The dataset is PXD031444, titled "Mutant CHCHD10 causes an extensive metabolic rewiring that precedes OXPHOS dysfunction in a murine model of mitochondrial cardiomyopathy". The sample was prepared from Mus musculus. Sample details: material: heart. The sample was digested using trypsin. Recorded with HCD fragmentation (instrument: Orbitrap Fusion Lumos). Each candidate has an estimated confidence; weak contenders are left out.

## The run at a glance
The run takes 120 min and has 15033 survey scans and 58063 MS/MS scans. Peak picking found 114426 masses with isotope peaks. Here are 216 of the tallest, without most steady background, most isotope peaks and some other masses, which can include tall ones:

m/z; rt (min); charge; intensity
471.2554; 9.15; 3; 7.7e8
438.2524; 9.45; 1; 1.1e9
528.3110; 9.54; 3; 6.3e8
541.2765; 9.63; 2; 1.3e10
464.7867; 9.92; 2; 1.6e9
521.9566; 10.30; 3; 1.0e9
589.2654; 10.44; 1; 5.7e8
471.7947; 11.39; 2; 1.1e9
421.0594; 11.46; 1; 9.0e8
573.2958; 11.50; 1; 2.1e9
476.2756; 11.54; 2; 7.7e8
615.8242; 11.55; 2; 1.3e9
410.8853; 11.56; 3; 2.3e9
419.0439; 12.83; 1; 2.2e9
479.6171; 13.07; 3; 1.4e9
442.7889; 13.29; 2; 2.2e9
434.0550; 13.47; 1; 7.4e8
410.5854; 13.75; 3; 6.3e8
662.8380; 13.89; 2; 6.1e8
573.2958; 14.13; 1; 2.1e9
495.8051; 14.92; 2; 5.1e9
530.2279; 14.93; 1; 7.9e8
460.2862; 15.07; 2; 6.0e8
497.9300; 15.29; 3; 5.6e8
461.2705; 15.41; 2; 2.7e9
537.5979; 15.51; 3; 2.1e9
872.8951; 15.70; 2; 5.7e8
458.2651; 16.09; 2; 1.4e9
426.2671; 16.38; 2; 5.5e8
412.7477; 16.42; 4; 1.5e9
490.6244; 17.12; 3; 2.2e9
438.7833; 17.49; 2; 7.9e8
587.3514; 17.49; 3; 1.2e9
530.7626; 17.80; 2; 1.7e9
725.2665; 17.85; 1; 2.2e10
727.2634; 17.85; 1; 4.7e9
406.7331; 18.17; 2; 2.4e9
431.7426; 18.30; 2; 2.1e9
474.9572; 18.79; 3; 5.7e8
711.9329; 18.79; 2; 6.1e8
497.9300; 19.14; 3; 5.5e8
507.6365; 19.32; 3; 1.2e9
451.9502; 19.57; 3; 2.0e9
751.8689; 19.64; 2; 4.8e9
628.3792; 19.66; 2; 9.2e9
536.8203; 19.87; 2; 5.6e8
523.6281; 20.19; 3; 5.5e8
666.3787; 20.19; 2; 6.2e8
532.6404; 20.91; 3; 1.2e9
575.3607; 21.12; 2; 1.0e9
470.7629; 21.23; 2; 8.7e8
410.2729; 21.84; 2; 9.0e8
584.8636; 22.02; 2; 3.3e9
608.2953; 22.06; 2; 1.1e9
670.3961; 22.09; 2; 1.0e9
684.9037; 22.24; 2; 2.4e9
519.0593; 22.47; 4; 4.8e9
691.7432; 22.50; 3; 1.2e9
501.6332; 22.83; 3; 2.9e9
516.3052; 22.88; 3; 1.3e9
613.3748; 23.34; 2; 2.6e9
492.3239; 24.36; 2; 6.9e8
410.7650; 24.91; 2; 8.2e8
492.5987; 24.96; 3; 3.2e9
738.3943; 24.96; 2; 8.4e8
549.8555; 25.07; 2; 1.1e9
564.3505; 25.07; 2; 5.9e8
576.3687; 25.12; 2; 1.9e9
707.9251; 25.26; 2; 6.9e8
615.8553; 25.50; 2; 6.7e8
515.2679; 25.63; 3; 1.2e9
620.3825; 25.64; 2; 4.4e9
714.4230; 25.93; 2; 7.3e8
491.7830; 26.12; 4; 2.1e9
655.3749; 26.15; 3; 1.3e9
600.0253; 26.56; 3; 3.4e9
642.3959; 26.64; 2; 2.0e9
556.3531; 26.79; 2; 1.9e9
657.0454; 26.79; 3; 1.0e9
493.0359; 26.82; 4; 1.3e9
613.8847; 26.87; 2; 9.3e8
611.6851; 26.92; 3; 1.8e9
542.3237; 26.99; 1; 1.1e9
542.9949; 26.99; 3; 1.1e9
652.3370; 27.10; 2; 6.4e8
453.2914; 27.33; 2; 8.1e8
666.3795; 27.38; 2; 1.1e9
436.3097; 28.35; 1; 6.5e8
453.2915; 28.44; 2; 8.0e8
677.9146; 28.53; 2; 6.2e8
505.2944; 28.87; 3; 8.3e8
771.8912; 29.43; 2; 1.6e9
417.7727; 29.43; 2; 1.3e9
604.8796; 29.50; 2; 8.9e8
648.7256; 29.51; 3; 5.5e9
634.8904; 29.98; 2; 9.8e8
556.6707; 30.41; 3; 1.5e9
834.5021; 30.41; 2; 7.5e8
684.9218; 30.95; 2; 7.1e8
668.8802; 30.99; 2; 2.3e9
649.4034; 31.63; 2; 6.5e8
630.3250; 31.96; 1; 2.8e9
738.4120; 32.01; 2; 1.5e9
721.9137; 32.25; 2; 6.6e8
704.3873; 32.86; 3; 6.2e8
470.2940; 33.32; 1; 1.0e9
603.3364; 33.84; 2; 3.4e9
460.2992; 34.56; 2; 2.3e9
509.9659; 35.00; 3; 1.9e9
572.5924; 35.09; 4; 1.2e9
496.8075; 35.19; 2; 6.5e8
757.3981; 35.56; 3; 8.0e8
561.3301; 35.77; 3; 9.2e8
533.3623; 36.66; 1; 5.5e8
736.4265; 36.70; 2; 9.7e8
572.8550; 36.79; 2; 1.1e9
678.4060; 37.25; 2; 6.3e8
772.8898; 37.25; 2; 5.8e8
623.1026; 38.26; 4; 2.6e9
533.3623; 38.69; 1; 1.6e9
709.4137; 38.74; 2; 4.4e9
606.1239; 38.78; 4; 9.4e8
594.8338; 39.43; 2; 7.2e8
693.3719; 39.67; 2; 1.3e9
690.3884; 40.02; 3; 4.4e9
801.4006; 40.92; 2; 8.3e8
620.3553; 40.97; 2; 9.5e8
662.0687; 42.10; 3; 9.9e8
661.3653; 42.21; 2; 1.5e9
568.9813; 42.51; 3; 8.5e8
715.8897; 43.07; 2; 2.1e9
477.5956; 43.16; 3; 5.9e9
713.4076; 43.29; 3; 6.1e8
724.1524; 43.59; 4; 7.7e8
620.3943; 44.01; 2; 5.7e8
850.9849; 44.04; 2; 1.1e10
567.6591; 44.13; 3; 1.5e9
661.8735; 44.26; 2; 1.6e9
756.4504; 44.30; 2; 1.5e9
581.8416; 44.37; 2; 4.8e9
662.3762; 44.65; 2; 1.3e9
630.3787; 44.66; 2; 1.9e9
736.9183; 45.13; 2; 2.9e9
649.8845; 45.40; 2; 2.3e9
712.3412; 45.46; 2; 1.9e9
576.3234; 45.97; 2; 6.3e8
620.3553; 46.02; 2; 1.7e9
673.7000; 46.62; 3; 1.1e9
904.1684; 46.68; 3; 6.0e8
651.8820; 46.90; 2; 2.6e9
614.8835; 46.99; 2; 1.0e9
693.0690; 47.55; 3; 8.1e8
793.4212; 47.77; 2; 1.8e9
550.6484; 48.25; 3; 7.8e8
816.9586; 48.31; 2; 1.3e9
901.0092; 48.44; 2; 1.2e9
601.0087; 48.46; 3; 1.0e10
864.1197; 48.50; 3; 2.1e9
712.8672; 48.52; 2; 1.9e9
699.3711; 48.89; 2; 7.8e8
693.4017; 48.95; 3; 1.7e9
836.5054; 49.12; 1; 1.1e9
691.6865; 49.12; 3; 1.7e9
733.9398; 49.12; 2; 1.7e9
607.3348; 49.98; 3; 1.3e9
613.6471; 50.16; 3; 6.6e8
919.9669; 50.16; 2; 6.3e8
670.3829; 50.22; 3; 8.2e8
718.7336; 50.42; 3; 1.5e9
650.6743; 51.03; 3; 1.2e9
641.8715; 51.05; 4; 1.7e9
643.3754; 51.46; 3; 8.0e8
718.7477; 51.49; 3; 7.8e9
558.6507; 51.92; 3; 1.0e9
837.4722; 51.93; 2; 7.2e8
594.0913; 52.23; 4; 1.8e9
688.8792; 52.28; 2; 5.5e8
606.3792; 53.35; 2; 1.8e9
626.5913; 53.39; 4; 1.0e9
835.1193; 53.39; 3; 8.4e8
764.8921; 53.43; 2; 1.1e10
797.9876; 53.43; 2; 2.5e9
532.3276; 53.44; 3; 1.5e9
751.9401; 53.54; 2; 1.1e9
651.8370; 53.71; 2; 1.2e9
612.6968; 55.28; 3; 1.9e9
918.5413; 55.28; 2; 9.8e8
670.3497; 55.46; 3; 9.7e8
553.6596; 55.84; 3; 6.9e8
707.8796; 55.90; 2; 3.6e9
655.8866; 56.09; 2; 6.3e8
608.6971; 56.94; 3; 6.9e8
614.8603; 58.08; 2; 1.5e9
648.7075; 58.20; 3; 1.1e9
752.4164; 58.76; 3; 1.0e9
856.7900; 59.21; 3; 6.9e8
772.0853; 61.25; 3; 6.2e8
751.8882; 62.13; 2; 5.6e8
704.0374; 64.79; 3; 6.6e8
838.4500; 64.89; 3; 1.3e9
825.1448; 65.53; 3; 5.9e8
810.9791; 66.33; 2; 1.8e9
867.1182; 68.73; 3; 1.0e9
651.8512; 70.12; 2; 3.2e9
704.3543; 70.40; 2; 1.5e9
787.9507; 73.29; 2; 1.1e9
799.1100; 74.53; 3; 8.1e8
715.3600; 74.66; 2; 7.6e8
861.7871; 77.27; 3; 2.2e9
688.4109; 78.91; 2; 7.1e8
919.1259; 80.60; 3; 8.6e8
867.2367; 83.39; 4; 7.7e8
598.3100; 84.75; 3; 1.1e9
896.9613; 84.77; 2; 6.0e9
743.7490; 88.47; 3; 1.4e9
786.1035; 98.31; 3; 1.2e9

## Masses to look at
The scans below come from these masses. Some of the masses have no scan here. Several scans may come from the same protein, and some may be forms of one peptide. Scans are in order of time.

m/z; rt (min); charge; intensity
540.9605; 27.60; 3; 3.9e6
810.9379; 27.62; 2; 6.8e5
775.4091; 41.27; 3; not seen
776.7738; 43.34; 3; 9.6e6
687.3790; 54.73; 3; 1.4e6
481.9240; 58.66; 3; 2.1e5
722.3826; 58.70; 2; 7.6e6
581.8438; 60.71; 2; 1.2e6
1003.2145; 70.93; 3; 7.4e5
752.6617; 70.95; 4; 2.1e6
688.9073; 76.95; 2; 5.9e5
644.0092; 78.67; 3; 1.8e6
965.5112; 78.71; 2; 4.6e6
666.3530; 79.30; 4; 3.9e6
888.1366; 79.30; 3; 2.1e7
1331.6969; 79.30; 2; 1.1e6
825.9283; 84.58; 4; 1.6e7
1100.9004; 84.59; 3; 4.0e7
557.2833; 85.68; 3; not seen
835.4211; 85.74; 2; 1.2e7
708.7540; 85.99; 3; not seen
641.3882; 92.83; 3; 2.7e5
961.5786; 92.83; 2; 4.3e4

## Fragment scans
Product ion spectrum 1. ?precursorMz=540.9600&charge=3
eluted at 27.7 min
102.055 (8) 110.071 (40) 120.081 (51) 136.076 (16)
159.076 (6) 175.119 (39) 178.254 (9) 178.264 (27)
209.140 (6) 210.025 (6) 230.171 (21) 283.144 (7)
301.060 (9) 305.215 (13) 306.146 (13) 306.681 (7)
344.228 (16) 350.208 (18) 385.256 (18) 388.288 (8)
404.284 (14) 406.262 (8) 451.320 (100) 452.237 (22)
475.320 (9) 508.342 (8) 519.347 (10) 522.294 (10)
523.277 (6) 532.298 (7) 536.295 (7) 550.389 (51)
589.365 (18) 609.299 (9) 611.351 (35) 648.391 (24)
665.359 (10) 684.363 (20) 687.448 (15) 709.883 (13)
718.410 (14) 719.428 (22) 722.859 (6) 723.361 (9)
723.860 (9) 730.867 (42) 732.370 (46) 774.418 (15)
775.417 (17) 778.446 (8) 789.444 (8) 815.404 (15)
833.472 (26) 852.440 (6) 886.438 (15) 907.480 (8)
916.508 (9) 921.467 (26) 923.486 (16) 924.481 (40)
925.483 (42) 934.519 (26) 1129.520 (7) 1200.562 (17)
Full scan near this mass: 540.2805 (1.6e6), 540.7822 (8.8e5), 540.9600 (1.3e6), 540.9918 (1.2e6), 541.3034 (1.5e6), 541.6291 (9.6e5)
Likeliest peptide: [TMTpro]-VANEAMC[Carbamidomethyl]RPIR
Probability: 0.99
Ions assigned:
- 175.119: y_1
- 385.256: y_3
- 452.237: y_7++
- 609.299: y_10++
- 404.284: b_1
- 475.320: b_2
- 589.365: b_3
- 718.410: b_4
- 789.444: b_5
- 684.363: y_5-NH3
- 815.404: y_6-NH3
- 886.438: y_7-NH3
- 1129.520: y_9-NH3
- 1200.562: y_10-NH3
- 102.055: imm(E)
- 305.215: cleaved tag

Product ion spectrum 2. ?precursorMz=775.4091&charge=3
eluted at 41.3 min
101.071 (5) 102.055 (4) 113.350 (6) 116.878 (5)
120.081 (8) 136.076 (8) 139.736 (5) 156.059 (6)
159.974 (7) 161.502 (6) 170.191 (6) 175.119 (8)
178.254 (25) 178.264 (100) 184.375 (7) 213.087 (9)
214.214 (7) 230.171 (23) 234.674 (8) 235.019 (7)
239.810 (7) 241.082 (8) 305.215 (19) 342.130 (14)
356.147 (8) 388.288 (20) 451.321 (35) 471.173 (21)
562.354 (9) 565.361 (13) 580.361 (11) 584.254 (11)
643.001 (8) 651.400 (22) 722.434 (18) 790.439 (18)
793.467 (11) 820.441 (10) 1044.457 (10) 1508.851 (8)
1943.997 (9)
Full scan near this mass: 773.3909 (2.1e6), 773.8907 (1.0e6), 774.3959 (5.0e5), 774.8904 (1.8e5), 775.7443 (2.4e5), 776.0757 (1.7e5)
Likeliest peptide: DPEEIEK[TMTpro]EEQAAAEK[TMTpro]
Probability: 0.99
Ions assigned:
- 451.321: y_1
- 580.361: y_2
- 651.400: y_3
- 722.434: y_4
- 793.467: y_5
- 213.087: b_2
- 342.130: b_3
- 471.173: b_4
- 584.254: b_5
- 562.354: y_2-H2O
- 356.147: int. PEE
- 820.441: int. EK[TMTpro]EE
- 101.071: imm(Q)
- 102.055: imm(E)
- 305.215: cleaved tag

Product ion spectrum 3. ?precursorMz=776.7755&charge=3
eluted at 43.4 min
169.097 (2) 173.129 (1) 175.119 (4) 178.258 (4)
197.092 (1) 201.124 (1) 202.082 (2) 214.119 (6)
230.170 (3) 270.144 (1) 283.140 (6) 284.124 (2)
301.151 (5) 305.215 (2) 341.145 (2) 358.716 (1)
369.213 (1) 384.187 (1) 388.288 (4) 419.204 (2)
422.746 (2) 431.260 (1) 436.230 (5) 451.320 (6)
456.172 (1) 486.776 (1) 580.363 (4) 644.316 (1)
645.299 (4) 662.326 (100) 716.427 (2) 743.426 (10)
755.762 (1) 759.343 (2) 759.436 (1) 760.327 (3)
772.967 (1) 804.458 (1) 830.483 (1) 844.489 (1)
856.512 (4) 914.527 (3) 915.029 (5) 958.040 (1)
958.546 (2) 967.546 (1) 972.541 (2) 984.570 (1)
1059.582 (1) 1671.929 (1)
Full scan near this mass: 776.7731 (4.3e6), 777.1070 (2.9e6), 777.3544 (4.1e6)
Likeliest peptide: VNSLSPADK[TMTpro]QQIYEK[TMTpro]
Probability: 0.99
Ions assigned:
- 451.320: y_1
- 580.363: y_2
- 743.426: y_3
- 856.512: y_4
- 984.570: y_5
- 772.967: y_7++
- 830.483: y_8++
- 914.527: y_10++
- 958.040: y_11++
- 214.119: b_2
- 301.151: b_3
- 967.546: y_5-NH3
- 197.092: b_2-NH3
- 283.140: b_3-H2O
- 284.124: b_3-NH3
- 369.213: int. LSPA
- 716.427: int. PADK[TMTpro]
- 804.458: int. DK[TMTpro]QQ
- 844.489: int. PADK[TMTpro]Q
- 972.541: int. PADK[TMTpro]QQ
- 305.215: cleaved tag
- 915.029: y_10++ isotope
- 958.546: y_11++ isotope

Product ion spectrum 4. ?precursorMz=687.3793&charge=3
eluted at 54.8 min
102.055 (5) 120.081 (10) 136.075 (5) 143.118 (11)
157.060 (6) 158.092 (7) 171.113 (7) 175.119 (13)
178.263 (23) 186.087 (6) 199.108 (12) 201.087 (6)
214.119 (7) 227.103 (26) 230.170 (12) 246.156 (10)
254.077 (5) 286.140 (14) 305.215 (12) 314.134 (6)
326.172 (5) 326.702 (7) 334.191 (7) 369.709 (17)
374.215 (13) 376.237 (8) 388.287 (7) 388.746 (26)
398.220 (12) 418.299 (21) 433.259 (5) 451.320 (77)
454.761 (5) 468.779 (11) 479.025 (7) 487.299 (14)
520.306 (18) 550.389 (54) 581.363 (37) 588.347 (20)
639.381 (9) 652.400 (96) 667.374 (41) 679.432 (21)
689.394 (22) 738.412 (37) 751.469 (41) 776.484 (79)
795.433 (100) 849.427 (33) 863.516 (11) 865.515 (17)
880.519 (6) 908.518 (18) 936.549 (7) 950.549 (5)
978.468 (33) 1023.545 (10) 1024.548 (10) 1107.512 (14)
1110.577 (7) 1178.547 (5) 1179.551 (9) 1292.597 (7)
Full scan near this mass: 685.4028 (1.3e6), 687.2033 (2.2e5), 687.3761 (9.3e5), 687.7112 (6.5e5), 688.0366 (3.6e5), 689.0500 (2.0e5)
Likeliest peptide: [TMTpro]-GTGFAGIDSSSPEVK[TMTpro]
Probability: 0.99
Ions assigned:
- 451.320: y_1
- 550.389: y_2
- 679.432: y_3
- 776.484: y_4
- 388.746: y_4++
- 863.516: y_5
- 950.549: y_6
- 520.306: b_3
- 667.374: b_4
- 738.412: b_5
- 795.433: b_6
- 908.518: b_7
- 1023.545: b_8
- 1110.577: b_9
- 639.381: a_4
- 880.519: a_7
- 143.118: int. GI-CO
- 171.113: int. GI
- 199.108: int. PE-CO
- 227.103: int. PE
- 286.140: int. GID
- 314.134: int. SPE
- 326.172: int. PEV
- 102.055: imm(E)
- 120.081: imm(F)
- 305.215: cleaved tag
- 1024.548: b_8 isotope

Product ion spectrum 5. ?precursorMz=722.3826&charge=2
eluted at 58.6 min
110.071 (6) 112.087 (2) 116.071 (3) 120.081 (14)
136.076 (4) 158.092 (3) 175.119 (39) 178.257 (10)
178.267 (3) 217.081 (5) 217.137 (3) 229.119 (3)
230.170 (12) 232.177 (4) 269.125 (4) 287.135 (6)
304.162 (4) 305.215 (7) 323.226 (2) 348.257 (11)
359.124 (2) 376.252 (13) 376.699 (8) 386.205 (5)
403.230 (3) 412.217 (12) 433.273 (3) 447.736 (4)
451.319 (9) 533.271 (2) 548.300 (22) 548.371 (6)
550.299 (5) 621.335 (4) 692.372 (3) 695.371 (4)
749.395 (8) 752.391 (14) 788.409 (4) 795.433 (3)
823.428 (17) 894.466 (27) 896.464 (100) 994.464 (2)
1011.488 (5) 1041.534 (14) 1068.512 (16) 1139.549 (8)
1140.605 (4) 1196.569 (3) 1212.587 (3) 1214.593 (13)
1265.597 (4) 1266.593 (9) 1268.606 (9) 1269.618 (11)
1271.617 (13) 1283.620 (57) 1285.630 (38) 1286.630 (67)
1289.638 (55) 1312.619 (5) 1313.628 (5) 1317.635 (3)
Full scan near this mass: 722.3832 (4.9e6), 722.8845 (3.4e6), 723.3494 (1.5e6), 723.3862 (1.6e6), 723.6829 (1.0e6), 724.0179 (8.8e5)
Likeliest peptide: [TMTpro]-AGDFGAAFVER
Probability: 0.99
Ions assigned:
- 175.119: y_1
- 304.162: y_2
- 403.230: y_3
- 550.299: y_4
- 621.335: y_5
- 692.372: y_6
- 749.395: y_7
- 896.464: y_8
- 1011.488: y_9
- 1068.512: y_10
- 376.252: b_1
- 433.273: b_2
- 548.300: b_3
- 695.371: b_4
- 752.391: b_5
- 823.428: b_6
- 894.466: b_7
- 1041.534: b_8
- 1140.605: b_9
- 158.092: y_1-NH3
- 287.135: y_2-NH3
- 386.205: y_3-NH3
- 533.271: y_4-NH3
- 994.464: y_9-NH3
- 348.257: a_1
- 795.433: a_6
- 229.119: int. VE
- 112.087: imm(R-NH3)
- 120.081: imm(F)
- 305.215: cleaved tag

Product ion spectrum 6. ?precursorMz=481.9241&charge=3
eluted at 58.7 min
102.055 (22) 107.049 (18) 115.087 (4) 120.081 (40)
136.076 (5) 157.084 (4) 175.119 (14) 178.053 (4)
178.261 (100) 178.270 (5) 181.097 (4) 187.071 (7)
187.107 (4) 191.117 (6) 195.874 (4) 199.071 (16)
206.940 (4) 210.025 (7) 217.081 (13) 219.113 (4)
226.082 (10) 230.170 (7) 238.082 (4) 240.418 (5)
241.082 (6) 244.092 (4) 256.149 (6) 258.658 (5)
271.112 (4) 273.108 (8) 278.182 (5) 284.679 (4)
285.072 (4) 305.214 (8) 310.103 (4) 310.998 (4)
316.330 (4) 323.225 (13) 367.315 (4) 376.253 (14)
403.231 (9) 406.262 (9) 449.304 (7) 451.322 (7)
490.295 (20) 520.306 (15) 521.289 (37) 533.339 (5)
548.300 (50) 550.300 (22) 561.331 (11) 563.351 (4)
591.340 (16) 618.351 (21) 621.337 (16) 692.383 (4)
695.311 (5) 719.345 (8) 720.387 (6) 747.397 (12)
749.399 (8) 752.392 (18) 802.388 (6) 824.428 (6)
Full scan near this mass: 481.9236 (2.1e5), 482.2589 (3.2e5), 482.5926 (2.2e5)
The same neutral mass as scan 5, in a different charge state and at about the same time. Shared peaks include that scan's b_1, b_3, b_5, y_1, y_3, y_4, y_5 and y_7.
Likeliest peptide: [TMTpro]-AGDFGAAFVER
Probability: 0.99
Ions assigned:
- 175.119: y_1
- 403.231: y_3
- 550.300: y_4
- 621.337: y_5
- 749.399: y_7
- 376.253: b_1
- 548.300: b_3
- 752.392: b_5
- 520.306: a_3
- 102.055: imm(E)
- 120.081: imm(F)
- 305.214: cleaved tag

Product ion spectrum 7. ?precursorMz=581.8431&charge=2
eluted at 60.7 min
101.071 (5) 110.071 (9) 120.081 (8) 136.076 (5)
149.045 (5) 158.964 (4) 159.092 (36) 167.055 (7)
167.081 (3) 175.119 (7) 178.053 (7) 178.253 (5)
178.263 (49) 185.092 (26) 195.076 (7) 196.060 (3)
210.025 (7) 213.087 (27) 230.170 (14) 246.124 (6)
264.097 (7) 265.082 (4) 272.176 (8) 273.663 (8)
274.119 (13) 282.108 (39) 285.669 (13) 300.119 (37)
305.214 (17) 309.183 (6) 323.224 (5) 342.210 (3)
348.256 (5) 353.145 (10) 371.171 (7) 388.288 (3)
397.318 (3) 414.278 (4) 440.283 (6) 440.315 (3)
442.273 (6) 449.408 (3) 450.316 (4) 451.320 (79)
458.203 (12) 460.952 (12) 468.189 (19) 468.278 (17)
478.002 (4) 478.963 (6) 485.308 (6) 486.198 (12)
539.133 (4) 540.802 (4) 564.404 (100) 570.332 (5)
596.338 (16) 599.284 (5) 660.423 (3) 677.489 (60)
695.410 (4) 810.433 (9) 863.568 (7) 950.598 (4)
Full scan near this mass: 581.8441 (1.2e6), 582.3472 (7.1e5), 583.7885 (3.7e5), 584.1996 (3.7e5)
Likeliest peptide: DPSWIIK[TMTpro]
Probability: 0.98
Ions assigned:
- 451.320: y_1
- 564.404: y_2
- 677.489: y_3
- 863.568: y_4
- 950.598: y_5
- 213.087: b_2
- 300.119: b_3
- 486.198: b_4
- 599.284: b_5
- 195.076: b_2-H2O
- 282.108: b_3-H2O
- 468.189: b_4-H2O
- 185.092: a_2
- 458.203: a_4
- 246.124: int. SW-CO
- 274.119: int. SW
- 371.171: int. PSW
- 159.092: imm(W)
- 305.214: cleaved tag

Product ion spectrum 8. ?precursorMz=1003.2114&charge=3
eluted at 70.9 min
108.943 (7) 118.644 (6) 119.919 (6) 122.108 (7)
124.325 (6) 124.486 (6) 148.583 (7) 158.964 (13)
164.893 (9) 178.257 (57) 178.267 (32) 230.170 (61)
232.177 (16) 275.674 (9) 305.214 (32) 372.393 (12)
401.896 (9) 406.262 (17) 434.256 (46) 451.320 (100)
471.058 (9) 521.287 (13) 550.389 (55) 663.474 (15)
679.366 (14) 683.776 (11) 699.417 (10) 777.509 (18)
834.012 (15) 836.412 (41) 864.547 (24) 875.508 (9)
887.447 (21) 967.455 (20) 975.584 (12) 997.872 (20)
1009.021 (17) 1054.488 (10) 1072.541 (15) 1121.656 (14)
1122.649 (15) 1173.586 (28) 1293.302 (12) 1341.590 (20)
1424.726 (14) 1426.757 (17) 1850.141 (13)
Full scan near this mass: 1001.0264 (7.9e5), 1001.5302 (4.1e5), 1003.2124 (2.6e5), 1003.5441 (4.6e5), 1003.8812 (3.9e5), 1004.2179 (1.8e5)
Likeliest peptide: [TMTpro]-ESWEMSSAEK[TMTpro]LEQSNIVK[TMTpro]
Probability: 0.99
Ions assigned:
- 451.320: y_1
- 550.389: y_2
- 663.474: y_3
- 777.509: y_4
- 864.547: y_5
- 1121.656: y_7
- 834.012: y_9++
- 434.256: b_1
- 521.287: b_2
- 836.412: b_4
- 967.455: b_5
- 1054.488: b_6
- 1341.590: b_9
- 887.447: b_10++
- 1072.541: b_13++
- 975.584: y_6-NH3
- 406.262: a_1
- 679.366: a_3
- 305.214: cleaved tag

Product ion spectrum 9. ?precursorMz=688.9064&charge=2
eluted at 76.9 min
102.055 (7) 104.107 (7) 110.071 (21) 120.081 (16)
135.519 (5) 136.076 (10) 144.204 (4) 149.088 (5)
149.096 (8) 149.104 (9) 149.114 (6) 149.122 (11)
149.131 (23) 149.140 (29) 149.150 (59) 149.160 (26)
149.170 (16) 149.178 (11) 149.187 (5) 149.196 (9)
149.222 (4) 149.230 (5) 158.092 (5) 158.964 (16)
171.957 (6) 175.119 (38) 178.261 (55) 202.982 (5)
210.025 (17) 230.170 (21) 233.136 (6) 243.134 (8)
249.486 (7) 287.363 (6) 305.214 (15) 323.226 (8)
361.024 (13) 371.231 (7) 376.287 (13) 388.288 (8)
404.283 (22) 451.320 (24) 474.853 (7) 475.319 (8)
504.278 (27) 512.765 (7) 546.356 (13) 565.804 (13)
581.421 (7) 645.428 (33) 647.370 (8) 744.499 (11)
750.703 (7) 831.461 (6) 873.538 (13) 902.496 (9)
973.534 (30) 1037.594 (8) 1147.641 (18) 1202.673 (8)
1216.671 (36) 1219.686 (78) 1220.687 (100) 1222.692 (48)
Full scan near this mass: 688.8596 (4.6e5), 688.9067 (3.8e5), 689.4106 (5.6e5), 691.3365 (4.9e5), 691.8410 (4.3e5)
Likeliest peptide: [TMTpro]-VAAVVESLER
Probability: 0.99
Ions assigned:
- 175.119: y_1
- 504.278: y_4
- 831.461: y_7
- 902.496: y_8
- 973.534: y_9
- 404.283: b_1
- 475.319: b_2
- 546.356: b_3
- 645.428: b_4
- 744.499: b_5
- 873.538: b_6
- 158.092: y_1-NH3
- 376.287: a_1
- 102.055: imm(E)
- 305.214: cleaved tag

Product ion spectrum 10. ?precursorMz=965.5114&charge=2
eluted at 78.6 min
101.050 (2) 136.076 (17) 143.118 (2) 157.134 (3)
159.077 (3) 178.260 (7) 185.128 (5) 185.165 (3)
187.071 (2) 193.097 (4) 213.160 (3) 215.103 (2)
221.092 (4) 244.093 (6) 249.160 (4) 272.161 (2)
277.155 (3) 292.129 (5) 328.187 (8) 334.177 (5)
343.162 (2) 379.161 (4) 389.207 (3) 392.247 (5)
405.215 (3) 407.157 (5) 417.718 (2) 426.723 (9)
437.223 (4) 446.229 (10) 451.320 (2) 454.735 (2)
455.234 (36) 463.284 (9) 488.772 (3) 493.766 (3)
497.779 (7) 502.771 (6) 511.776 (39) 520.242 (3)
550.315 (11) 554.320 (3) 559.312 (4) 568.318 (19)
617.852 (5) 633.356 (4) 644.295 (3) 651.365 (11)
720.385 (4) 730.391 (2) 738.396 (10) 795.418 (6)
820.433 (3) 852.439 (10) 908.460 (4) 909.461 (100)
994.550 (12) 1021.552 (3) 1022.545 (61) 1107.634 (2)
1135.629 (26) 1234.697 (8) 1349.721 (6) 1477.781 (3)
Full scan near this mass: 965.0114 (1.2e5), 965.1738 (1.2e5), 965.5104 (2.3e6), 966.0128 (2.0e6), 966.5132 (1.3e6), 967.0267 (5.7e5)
Likeliest peptide: [TMTpro]-SASTSGGGILVDAGYLAS
Probability: 0.99
Ions assigned:
- 1021.552: y_10
- 392.247: b_1
- 463.284: b_2
- 550.315: b_3
- 651.365: b_4
- 738.396: b_5
- 795.418: b_6
- 852.439: b_7
- 909.461: b_8
- 1022.545: b_9
- 1135.629: b_10
- 1234.697: b_11
- 1349.721: b_12
- 1477.781: b_14
- 159.077: y_2-H2O
- 272.161: y_3-H2O
- 633.356: b_4-H2O
- 720.385: b_5-H2O
- 994.550: a_9
- 1107.634: a_10
- 157.134: int. LA-CO
- 185.128: int. LA
- 185.165: int. LV-CO
- 187.071: int. DA
- 193.097: int. GY-CO
- 213.160: int. LV
- 215.103: int. VD
- 221.092: int. GY
- 244.093: int. DAG
- 249.160: int. YL-CO
- 277.155: int. YL
- 292.129: int. AGY
- 328.187: int. LVD
- 334.177: int. GYL
- 343.162: int. VDAG
- 405.215: int. AGYL
- 407.157: int. DAGY
- 136.076: imm(Y)

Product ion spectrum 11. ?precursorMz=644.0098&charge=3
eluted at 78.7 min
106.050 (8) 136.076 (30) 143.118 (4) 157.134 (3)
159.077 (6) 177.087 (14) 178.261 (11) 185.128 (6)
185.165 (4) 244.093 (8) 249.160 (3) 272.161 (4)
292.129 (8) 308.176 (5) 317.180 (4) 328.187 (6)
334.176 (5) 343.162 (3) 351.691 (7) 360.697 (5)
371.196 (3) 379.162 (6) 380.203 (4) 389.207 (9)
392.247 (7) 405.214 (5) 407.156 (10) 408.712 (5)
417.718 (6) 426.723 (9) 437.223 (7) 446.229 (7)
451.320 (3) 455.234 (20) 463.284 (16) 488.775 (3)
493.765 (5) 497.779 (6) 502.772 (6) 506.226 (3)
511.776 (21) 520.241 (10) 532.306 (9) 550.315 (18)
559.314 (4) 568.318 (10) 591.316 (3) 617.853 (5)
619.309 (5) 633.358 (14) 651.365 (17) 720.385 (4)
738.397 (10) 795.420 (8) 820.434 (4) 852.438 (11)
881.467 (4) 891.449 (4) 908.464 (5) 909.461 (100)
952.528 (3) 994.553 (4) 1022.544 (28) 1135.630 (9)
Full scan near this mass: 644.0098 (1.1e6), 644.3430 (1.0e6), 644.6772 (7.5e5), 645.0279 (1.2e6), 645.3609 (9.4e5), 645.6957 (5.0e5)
Same neutral mass as scan 10, at another charge and at about the same time. Shared peaks include that scan's b_3, b_4, b_5, b_6, b_7, b_8, b_9 and b_10.
Likeliest peptide: [TMTpro]-SASTSGGGILVDAGYLAS
Probability: 0.99
Ions assigned:
- 106.050: y_1
- 177.087: y_2
- 392.247: b_1
- 463.284: b_2
- 550.315: b_3
- 651.365: b_4
- 738.397: b_5
- 795.420: b_6
- 852.438: b_7
- 909.461: b_8
- 1022.544: b_9
- 1135.630: b_10
- 159.077: y_2-H2O
- 272.161: y_3-H2O
- 532.306: b_3-H2O
- 633.358: b_4-H2O
- 720.385: b_5-H2O
- 891.449: b_8-H2O
- 881.467: a_8
- 994.553: a_9
- 157.134: int. LA-CO
- 185.128: int. LA
- 244.093: int. DAG
- 292.129: int. AGY
- 328.187: int. LVD
- 334.176: int. GYL
- 343.162: int. VDAG
- 405.214: int. AGYL
- 407.156: int. DAGY
- 136.076: imm(Y)

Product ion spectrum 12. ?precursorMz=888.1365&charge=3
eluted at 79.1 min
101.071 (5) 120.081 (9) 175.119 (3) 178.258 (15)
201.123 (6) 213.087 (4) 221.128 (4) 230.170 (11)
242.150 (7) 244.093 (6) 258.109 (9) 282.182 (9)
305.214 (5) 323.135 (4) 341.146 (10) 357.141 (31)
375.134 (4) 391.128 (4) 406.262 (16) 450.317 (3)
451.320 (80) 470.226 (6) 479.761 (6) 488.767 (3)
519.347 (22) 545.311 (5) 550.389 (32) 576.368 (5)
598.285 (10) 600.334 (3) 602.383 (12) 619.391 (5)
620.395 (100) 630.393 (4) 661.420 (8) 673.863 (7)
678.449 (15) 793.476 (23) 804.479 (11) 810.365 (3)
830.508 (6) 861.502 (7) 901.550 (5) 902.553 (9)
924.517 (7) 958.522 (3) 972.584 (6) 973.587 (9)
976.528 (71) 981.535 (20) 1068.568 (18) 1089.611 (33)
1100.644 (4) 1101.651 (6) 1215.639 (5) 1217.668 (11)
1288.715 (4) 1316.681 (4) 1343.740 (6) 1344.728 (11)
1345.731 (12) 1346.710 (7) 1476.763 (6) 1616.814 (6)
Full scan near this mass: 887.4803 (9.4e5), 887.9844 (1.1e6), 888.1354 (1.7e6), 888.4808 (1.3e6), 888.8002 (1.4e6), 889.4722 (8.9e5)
Likeliest peptide: [TMTpro]-TLTPSGDLQETFSGMDQVK[TMTpro]
Probability: 0.99
Ions assigned:
- 451.320: y_1
- 550.389: y_2
- 678.449: y_3
- 793.476: y_4
- 924.517: y_5
- 981.535: y_6
- 1068.568: y_7
- 1215.639: y_8
- 1316.681: y_9
- 406.262: b_1
- 519.347: b_2
- 620.395: b_3
- 804.479: b_5
- 861.502: b_6
- 976.528: b_7
- 1089.611: b_8
- 1217.668: b_9
- 1346.710: b_10
- 661.420: y_3-NH3
- 602.383: b_3-H2O
- 958.522: b_7-H2O
- 242.150: int. LQ
- 244.093: int. DQ
- 258.109: int. QE
- 357.141: int. PSGD
- 375.134: int. MDQ
- 391.128: int. SGMD
- 470.226: int. PSGDL
- 598.285: int. PSGDLQ
- 101.071: imm(Q)
- 120.081: imm(F)
- 305.214: cleaved tag

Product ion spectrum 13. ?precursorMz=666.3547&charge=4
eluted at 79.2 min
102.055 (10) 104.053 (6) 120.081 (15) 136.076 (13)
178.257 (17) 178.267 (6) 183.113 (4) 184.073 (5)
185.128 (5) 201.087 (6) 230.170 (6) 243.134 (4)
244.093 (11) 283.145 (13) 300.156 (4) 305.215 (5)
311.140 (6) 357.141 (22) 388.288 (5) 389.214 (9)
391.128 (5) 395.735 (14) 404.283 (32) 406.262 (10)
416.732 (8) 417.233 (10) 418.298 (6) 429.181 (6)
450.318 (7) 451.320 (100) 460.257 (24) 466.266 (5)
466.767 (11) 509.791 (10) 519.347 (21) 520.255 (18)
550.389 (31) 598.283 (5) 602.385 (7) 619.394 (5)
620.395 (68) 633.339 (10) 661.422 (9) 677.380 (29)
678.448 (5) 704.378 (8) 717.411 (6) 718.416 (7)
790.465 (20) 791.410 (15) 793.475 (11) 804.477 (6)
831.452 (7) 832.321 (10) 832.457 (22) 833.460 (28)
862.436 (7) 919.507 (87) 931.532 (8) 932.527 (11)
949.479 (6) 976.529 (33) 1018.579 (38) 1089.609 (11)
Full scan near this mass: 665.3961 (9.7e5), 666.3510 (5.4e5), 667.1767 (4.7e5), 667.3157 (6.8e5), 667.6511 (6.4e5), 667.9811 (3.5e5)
Same neutral mass as scan 12, in a different charge state and at about the same time. Recurring here: scan 12's b_3, b_5, b_7, b_8, y_1, y_2, y_3 and y_4.
Likeliest peptide: [TMTpro]-TLTPSGDLQETFSGMDQVK[TMTpro]
Probability: 0.98
Ions assigned:
- 451.320: y_1
- 550.389: y_2
- 678.448: y_3
- 793.475: y_4
- 406.262: b_1
- 519.347: b_2
- 620.395: b_3
- 804.477: b_5
- 976.529: b_7
- 1089.609: b_8
- 661.422: y_3-NH3
- 602.385: b_3-H2O
- 357.141: int. PSGD
- 391.128: int. SGMD
- 598.283: int. PSGDLQ
- 102.055: imm(E)
- 104.053: imm(M)
- 120.081: imm(F)
- 305.215: cleaved tag

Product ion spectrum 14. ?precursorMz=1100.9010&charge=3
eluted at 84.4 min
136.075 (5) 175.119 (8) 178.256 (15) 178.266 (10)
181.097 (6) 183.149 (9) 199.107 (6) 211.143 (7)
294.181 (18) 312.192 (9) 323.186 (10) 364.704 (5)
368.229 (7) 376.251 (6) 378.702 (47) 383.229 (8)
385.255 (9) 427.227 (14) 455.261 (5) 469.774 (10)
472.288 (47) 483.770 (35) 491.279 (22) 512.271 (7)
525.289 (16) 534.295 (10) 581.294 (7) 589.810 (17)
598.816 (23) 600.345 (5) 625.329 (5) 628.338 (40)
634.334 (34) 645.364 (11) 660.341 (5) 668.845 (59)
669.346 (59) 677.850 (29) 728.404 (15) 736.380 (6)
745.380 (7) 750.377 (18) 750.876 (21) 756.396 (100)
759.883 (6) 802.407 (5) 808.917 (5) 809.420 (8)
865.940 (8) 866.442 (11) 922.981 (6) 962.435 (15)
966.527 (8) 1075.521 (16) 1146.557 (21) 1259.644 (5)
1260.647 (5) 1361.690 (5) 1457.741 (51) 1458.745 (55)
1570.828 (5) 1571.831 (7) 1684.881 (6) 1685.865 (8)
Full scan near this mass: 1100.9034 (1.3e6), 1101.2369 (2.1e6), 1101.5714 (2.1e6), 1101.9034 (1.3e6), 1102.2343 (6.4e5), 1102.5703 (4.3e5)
Likeliest peptide: [TMTpro]-ADHQPLTEASYVNLPTIALC[Carbamidomethyl]NTDSPLR
Probability: 0.99
Ions assigned:
- 175.119: y_1
- 385.255: y_3
- 472.288: y_4
- 802.407: y_7
- 962.435: y_8
- 1075.521: y_9
- 1146.557: y_10
- 1259.644: y_11
- 1457.741: y_13
- 1570.828: y_14
- 1684.881: y_15
- 376.251: b_1
- 491.279: b_2
- 628.338: b_3
- 756.396: b_4
- 378.702: b_4++
- 427.227: b_5++
- 966.527: b_6
- 483.770: b_6++
- 534.295: b_7++
- 598.816: b_8++
- 634.334: b_9++
- 677.850: b_10++
- 808.917: b_12++
- 865.940: b_13++
- 368.229: y_3-NH3
- 455.261: y_4-NH3
- 525.289: b_7-H2O++
- 589.810: b_8-H2O++
- 625.329: b_9-H2O++
- 668.845: b_10-H2O++
- 750.377: b_11-H2O++
- 600.345: a_3
- 728.404: a_4
- 181.097: int. PT-H2O
- 183.149: int. PL-CO
- 199.107: int. PT
- 211.143: int. PL
- 294.181: int. PLT-H2O
- 312.192: int. PLT
- 383.229: int. PTIA
- 512.271: int. PLTEA
- 136.075: imm(Y)
- 669.346: b_10-H2O++ isotope
- 750.876: b_11-H2O++ isotope
- 809.420: b_12++ isotope
- 866.442: b_13++ isotope
- 1260.647: y_11 isotope
- 1458.745: y_13 isotope
- 1571.831: y_14 isotope

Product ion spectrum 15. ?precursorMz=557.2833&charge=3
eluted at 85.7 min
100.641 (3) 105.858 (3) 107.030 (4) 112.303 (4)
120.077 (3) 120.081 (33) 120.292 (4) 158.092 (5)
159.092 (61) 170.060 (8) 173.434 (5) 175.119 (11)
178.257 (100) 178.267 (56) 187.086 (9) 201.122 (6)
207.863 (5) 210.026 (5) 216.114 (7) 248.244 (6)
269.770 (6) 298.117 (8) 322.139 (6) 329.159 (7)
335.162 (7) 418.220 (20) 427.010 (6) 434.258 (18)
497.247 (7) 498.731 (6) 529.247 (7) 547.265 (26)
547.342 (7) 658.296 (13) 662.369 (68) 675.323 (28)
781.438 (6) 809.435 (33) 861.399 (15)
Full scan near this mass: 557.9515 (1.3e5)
Likeliest peptide: [TMTpro]-ELDFWQEGWR
Probability: 0.99
Ions assigned:
- 175.119: y_1
- 418.220: y_3
- 547.265: y_4
- 675.323: y_5
- 861.399: y_6
- 434.258: b_1
- 547.342: b_2
- 662.369: b_3
- 809.435: b_4
- 158.092: y_1-NH3
- 529.247: y_4-H2O
- 658.296: y_5-NH3
- 329.159: y_5-H2O++
- 781.438: a_4
- 120.081: imm(F)
- 159.092: imm(W)

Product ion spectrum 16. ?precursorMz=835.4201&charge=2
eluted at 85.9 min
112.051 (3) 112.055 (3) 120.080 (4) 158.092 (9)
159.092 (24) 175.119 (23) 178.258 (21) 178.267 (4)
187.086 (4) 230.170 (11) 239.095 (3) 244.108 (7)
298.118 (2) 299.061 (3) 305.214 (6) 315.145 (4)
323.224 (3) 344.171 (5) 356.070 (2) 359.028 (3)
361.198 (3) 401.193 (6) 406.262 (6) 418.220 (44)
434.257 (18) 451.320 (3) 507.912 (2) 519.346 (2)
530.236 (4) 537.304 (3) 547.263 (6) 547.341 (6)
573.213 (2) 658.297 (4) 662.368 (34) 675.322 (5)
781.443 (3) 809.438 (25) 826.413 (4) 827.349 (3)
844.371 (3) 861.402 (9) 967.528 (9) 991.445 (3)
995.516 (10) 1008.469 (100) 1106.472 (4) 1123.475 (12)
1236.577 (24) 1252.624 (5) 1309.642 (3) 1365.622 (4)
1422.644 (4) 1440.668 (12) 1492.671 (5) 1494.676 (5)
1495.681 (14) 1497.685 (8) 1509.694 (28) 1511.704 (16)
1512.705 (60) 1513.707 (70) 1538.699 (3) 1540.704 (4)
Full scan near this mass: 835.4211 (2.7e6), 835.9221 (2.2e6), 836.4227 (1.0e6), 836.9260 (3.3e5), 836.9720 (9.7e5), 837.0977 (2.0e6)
The same neutral mass as scan 15, in a different charge state and at about the same time. Recurring here: that scan's b_2, b_3, b_4, y_1, y_3, y_4, y_5 and y_6.
Likeliest peptide: [TMTpro]-ELDFWQEGWR
Probability: 0.99
Ions assigned:
- 175.119: y_1
- 361.198: y_2
- 418.220: y_3
- 547.263: y_4
- 675.322: y_5
- 861.402: y_6
- 1008.469: y_7
- 1236.577: y_9
- 434.257: b_1
- 547.341: b_2
- 662.368: b_3
- 809.438: b_4
- 995.516: b_5
- 1252.624: b_7
- 1309.642: b_8
- 158.092: y_1-NH3
- 344.171: y_2-NH3
- 401.193: y_3-NH3
- 530.236: y_4-NH3
- 658.297: y_5-NH3
- 844.371: y_6-NH3
- 991.445: y_7-NH3
- 1106.472: y_8-NH3
- 406.262: a_1
- 519.346: a_2
- 781.443: a_4
- 967.528: a_5
- 826.413: precursor-H2O++
- 244.108: int. GW
- 315.145: int. WQ
- 120.080: imm(F)
- 159.092: imm(W)
- 305.214: cleaved tag

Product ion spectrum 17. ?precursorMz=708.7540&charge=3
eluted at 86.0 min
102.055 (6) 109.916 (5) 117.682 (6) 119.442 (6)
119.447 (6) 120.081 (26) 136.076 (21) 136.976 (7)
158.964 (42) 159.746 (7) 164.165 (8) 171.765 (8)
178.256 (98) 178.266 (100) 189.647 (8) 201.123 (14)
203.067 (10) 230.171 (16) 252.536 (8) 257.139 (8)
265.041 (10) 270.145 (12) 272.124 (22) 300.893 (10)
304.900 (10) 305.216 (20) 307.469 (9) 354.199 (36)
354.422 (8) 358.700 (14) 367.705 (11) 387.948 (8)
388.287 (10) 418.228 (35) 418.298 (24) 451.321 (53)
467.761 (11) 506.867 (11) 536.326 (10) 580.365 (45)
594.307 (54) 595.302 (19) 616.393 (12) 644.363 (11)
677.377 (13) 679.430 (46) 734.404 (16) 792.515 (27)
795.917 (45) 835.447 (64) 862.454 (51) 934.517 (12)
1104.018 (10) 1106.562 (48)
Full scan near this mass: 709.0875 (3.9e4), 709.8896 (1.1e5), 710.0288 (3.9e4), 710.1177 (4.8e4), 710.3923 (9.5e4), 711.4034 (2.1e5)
Likeliest peptide: [TMTpro]-SSDIQVGDLIIVEK[TMTpro]
Probability: 0.99
Ions assigned:
- 451.321: y_1
- 580.365: y_2
- 679.430: y_3
- 792.515: y_4
- 594.307: b_3
- 835.447: b_5
- 934.517: b_6
- 1106.562: b_8
- 272.124: int. VGD
- 102.055: imm(E)
- 305.216: cleaved tag

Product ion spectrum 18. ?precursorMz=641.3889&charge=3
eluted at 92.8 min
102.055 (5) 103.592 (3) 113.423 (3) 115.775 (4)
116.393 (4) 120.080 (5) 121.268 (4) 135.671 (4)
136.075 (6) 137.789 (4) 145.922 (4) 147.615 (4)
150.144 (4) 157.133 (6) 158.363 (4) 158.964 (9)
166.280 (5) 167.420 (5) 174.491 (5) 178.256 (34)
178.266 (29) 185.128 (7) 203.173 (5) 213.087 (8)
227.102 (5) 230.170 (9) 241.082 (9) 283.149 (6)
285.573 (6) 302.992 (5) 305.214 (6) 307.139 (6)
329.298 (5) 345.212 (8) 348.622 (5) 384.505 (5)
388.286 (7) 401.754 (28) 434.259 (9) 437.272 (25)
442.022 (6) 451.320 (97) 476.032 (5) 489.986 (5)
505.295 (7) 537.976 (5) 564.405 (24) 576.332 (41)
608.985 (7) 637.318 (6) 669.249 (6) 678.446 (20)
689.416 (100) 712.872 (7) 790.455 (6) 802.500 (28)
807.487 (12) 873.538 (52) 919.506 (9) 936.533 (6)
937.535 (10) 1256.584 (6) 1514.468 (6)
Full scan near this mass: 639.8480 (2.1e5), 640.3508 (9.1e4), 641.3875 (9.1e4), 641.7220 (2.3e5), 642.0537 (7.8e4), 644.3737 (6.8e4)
Likeliest peptide: [TMTpro]-EAALLALEENIK[TMTpro]
Probability: 0.99
Ions assigned:
- 451.320: y_1
- 564.405: y_2
- 678.446: y_3
- 807.487: y_4
- 936.533: y_5
- 434.259: b_1
- 505.295: b_2
- 576.332: b_3
- 689.416: b_4
- 802.500: b_5
- 873.538: b_6
- 919.506: y_5-NH3
- 157.133: int. AL-CO
- 185.128: int. AL
- 102.055: imm(E)
- 305.214: cleaved tag

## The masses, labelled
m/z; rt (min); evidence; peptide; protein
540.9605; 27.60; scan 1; [TMTpro]-VANEAMC[Carbamidomethyl]RPIR; Oplah
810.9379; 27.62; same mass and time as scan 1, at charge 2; [TMTpro]-VANEAMC[Carbamidomethyl]RPIR; Oplah
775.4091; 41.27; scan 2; DPEEIEK[TMTpro]EEQAAAEK[TMTpro]; Rpsa
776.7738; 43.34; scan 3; VNSLSPADK[TMTpro]QQIYEK[TMTpro]; Pitrm1
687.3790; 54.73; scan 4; [TMTpro]-GTGFAGIDSSSPEVK[TMTpro]; Pcbp1
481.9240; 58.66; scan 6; [TMTpro]-AGDFGAAFVER; Oplah
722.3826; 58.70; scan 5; [TMTpro]-AGDFGAAFVER; Oplah
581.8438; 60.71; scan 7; DPSWIIK[TMTpro]; Pitrm1
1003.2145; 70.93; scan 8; [TMTpro]-ESWEMSSAEK[TMTpro]LEQSNIVK[TMTpro]; Fkbp4
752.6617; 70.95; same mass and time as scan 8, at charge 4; [TMTpro]-ESWEMSSAEK[TMTpro]LEQSNIVK[TMTpro]; Fkbp4
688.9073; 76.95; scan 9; [TMTpro]-VAAVVESLER; Atp9b
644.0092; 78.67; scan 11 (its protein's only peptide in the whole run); [TMTpro]-SASTSGGGILVDAGYLAS; Cbr2 (rests on one peptide)
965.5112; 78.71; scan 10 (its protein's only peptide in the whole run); [TMTpro]-SASTSGGGILVDAGYLAS; Cbr2 (rests on one peptide)
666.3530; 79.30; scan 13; [TMTpro]-TLTPSGDLQETFSGMDQVK[TMTpro]; Pitrm1
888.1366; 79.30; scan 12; [TMTpro]-TLTPSGDLQETFSGMDQVK[TMTpro]; Pitrm1
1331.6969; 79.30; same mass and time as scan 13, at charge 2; [TMTpro]-TLTPSGDLQETFSGMDQVK[TMTpro]; Pitrm1
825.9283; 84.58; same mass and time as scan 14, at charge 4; [TMTpro]-ADHQPLTEASYVNLPTIALC[Carbamidomethyl]NTDSPLR; Rpsa
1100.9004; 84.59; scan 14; [TMTpro]-ADHQPLTEASYVNLPTIALC[Carbamidomethyl]NTDSPLR; Rpsa
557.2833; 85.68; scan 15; [TMTpro]-ELDFWQEGWR; Pitrm1
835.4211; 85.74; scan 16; [TMTpro]-ELDFWQEGWR; Pitrm1
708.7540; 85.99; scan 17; [TMTpro]-SSDIQVGDLIIVEK[TMTpro]; Atp9b
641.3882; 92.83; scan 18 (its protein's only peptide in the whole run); [TMTpro]-EAALLALEENIK[TMTpro]; Afg2a (rests on one peptide)
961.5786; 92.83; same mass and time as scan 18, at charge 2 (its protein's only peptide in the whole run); [TMTpro]-EAALLALEENIK[TMTpro]; Afg2a (rests on one peptide)

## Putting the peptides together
- Scans 1, 5 and 6: 2 peptides of 5-oxoprolinase (Oplah, Q8K010). These scans cover residues 460-470 and 605-615 of its 1288 residues.
- Scans 2 and 14: 2 peptides of Small ribosomal subunit protein uS2 (Rpsa, P14206). These scans cover residues 129-155 and 206-220 of its 295 residues.
- Scans 3, 7, 12, 13, 15 and 16: 4 peptides of Presequence protease, mitochondrial (Pitrm1, Q8K411). These scans cover residues 174-183, 526-540, 729-747 and 1030-1036 of its 1036 residues.
- Scans 9 and 17: 2 peptides of Probable phospholipid-transporting ATPase IIB (Atp9b, P98195). These scans cover residues 228-241 and 720-729 of its 1146 residues.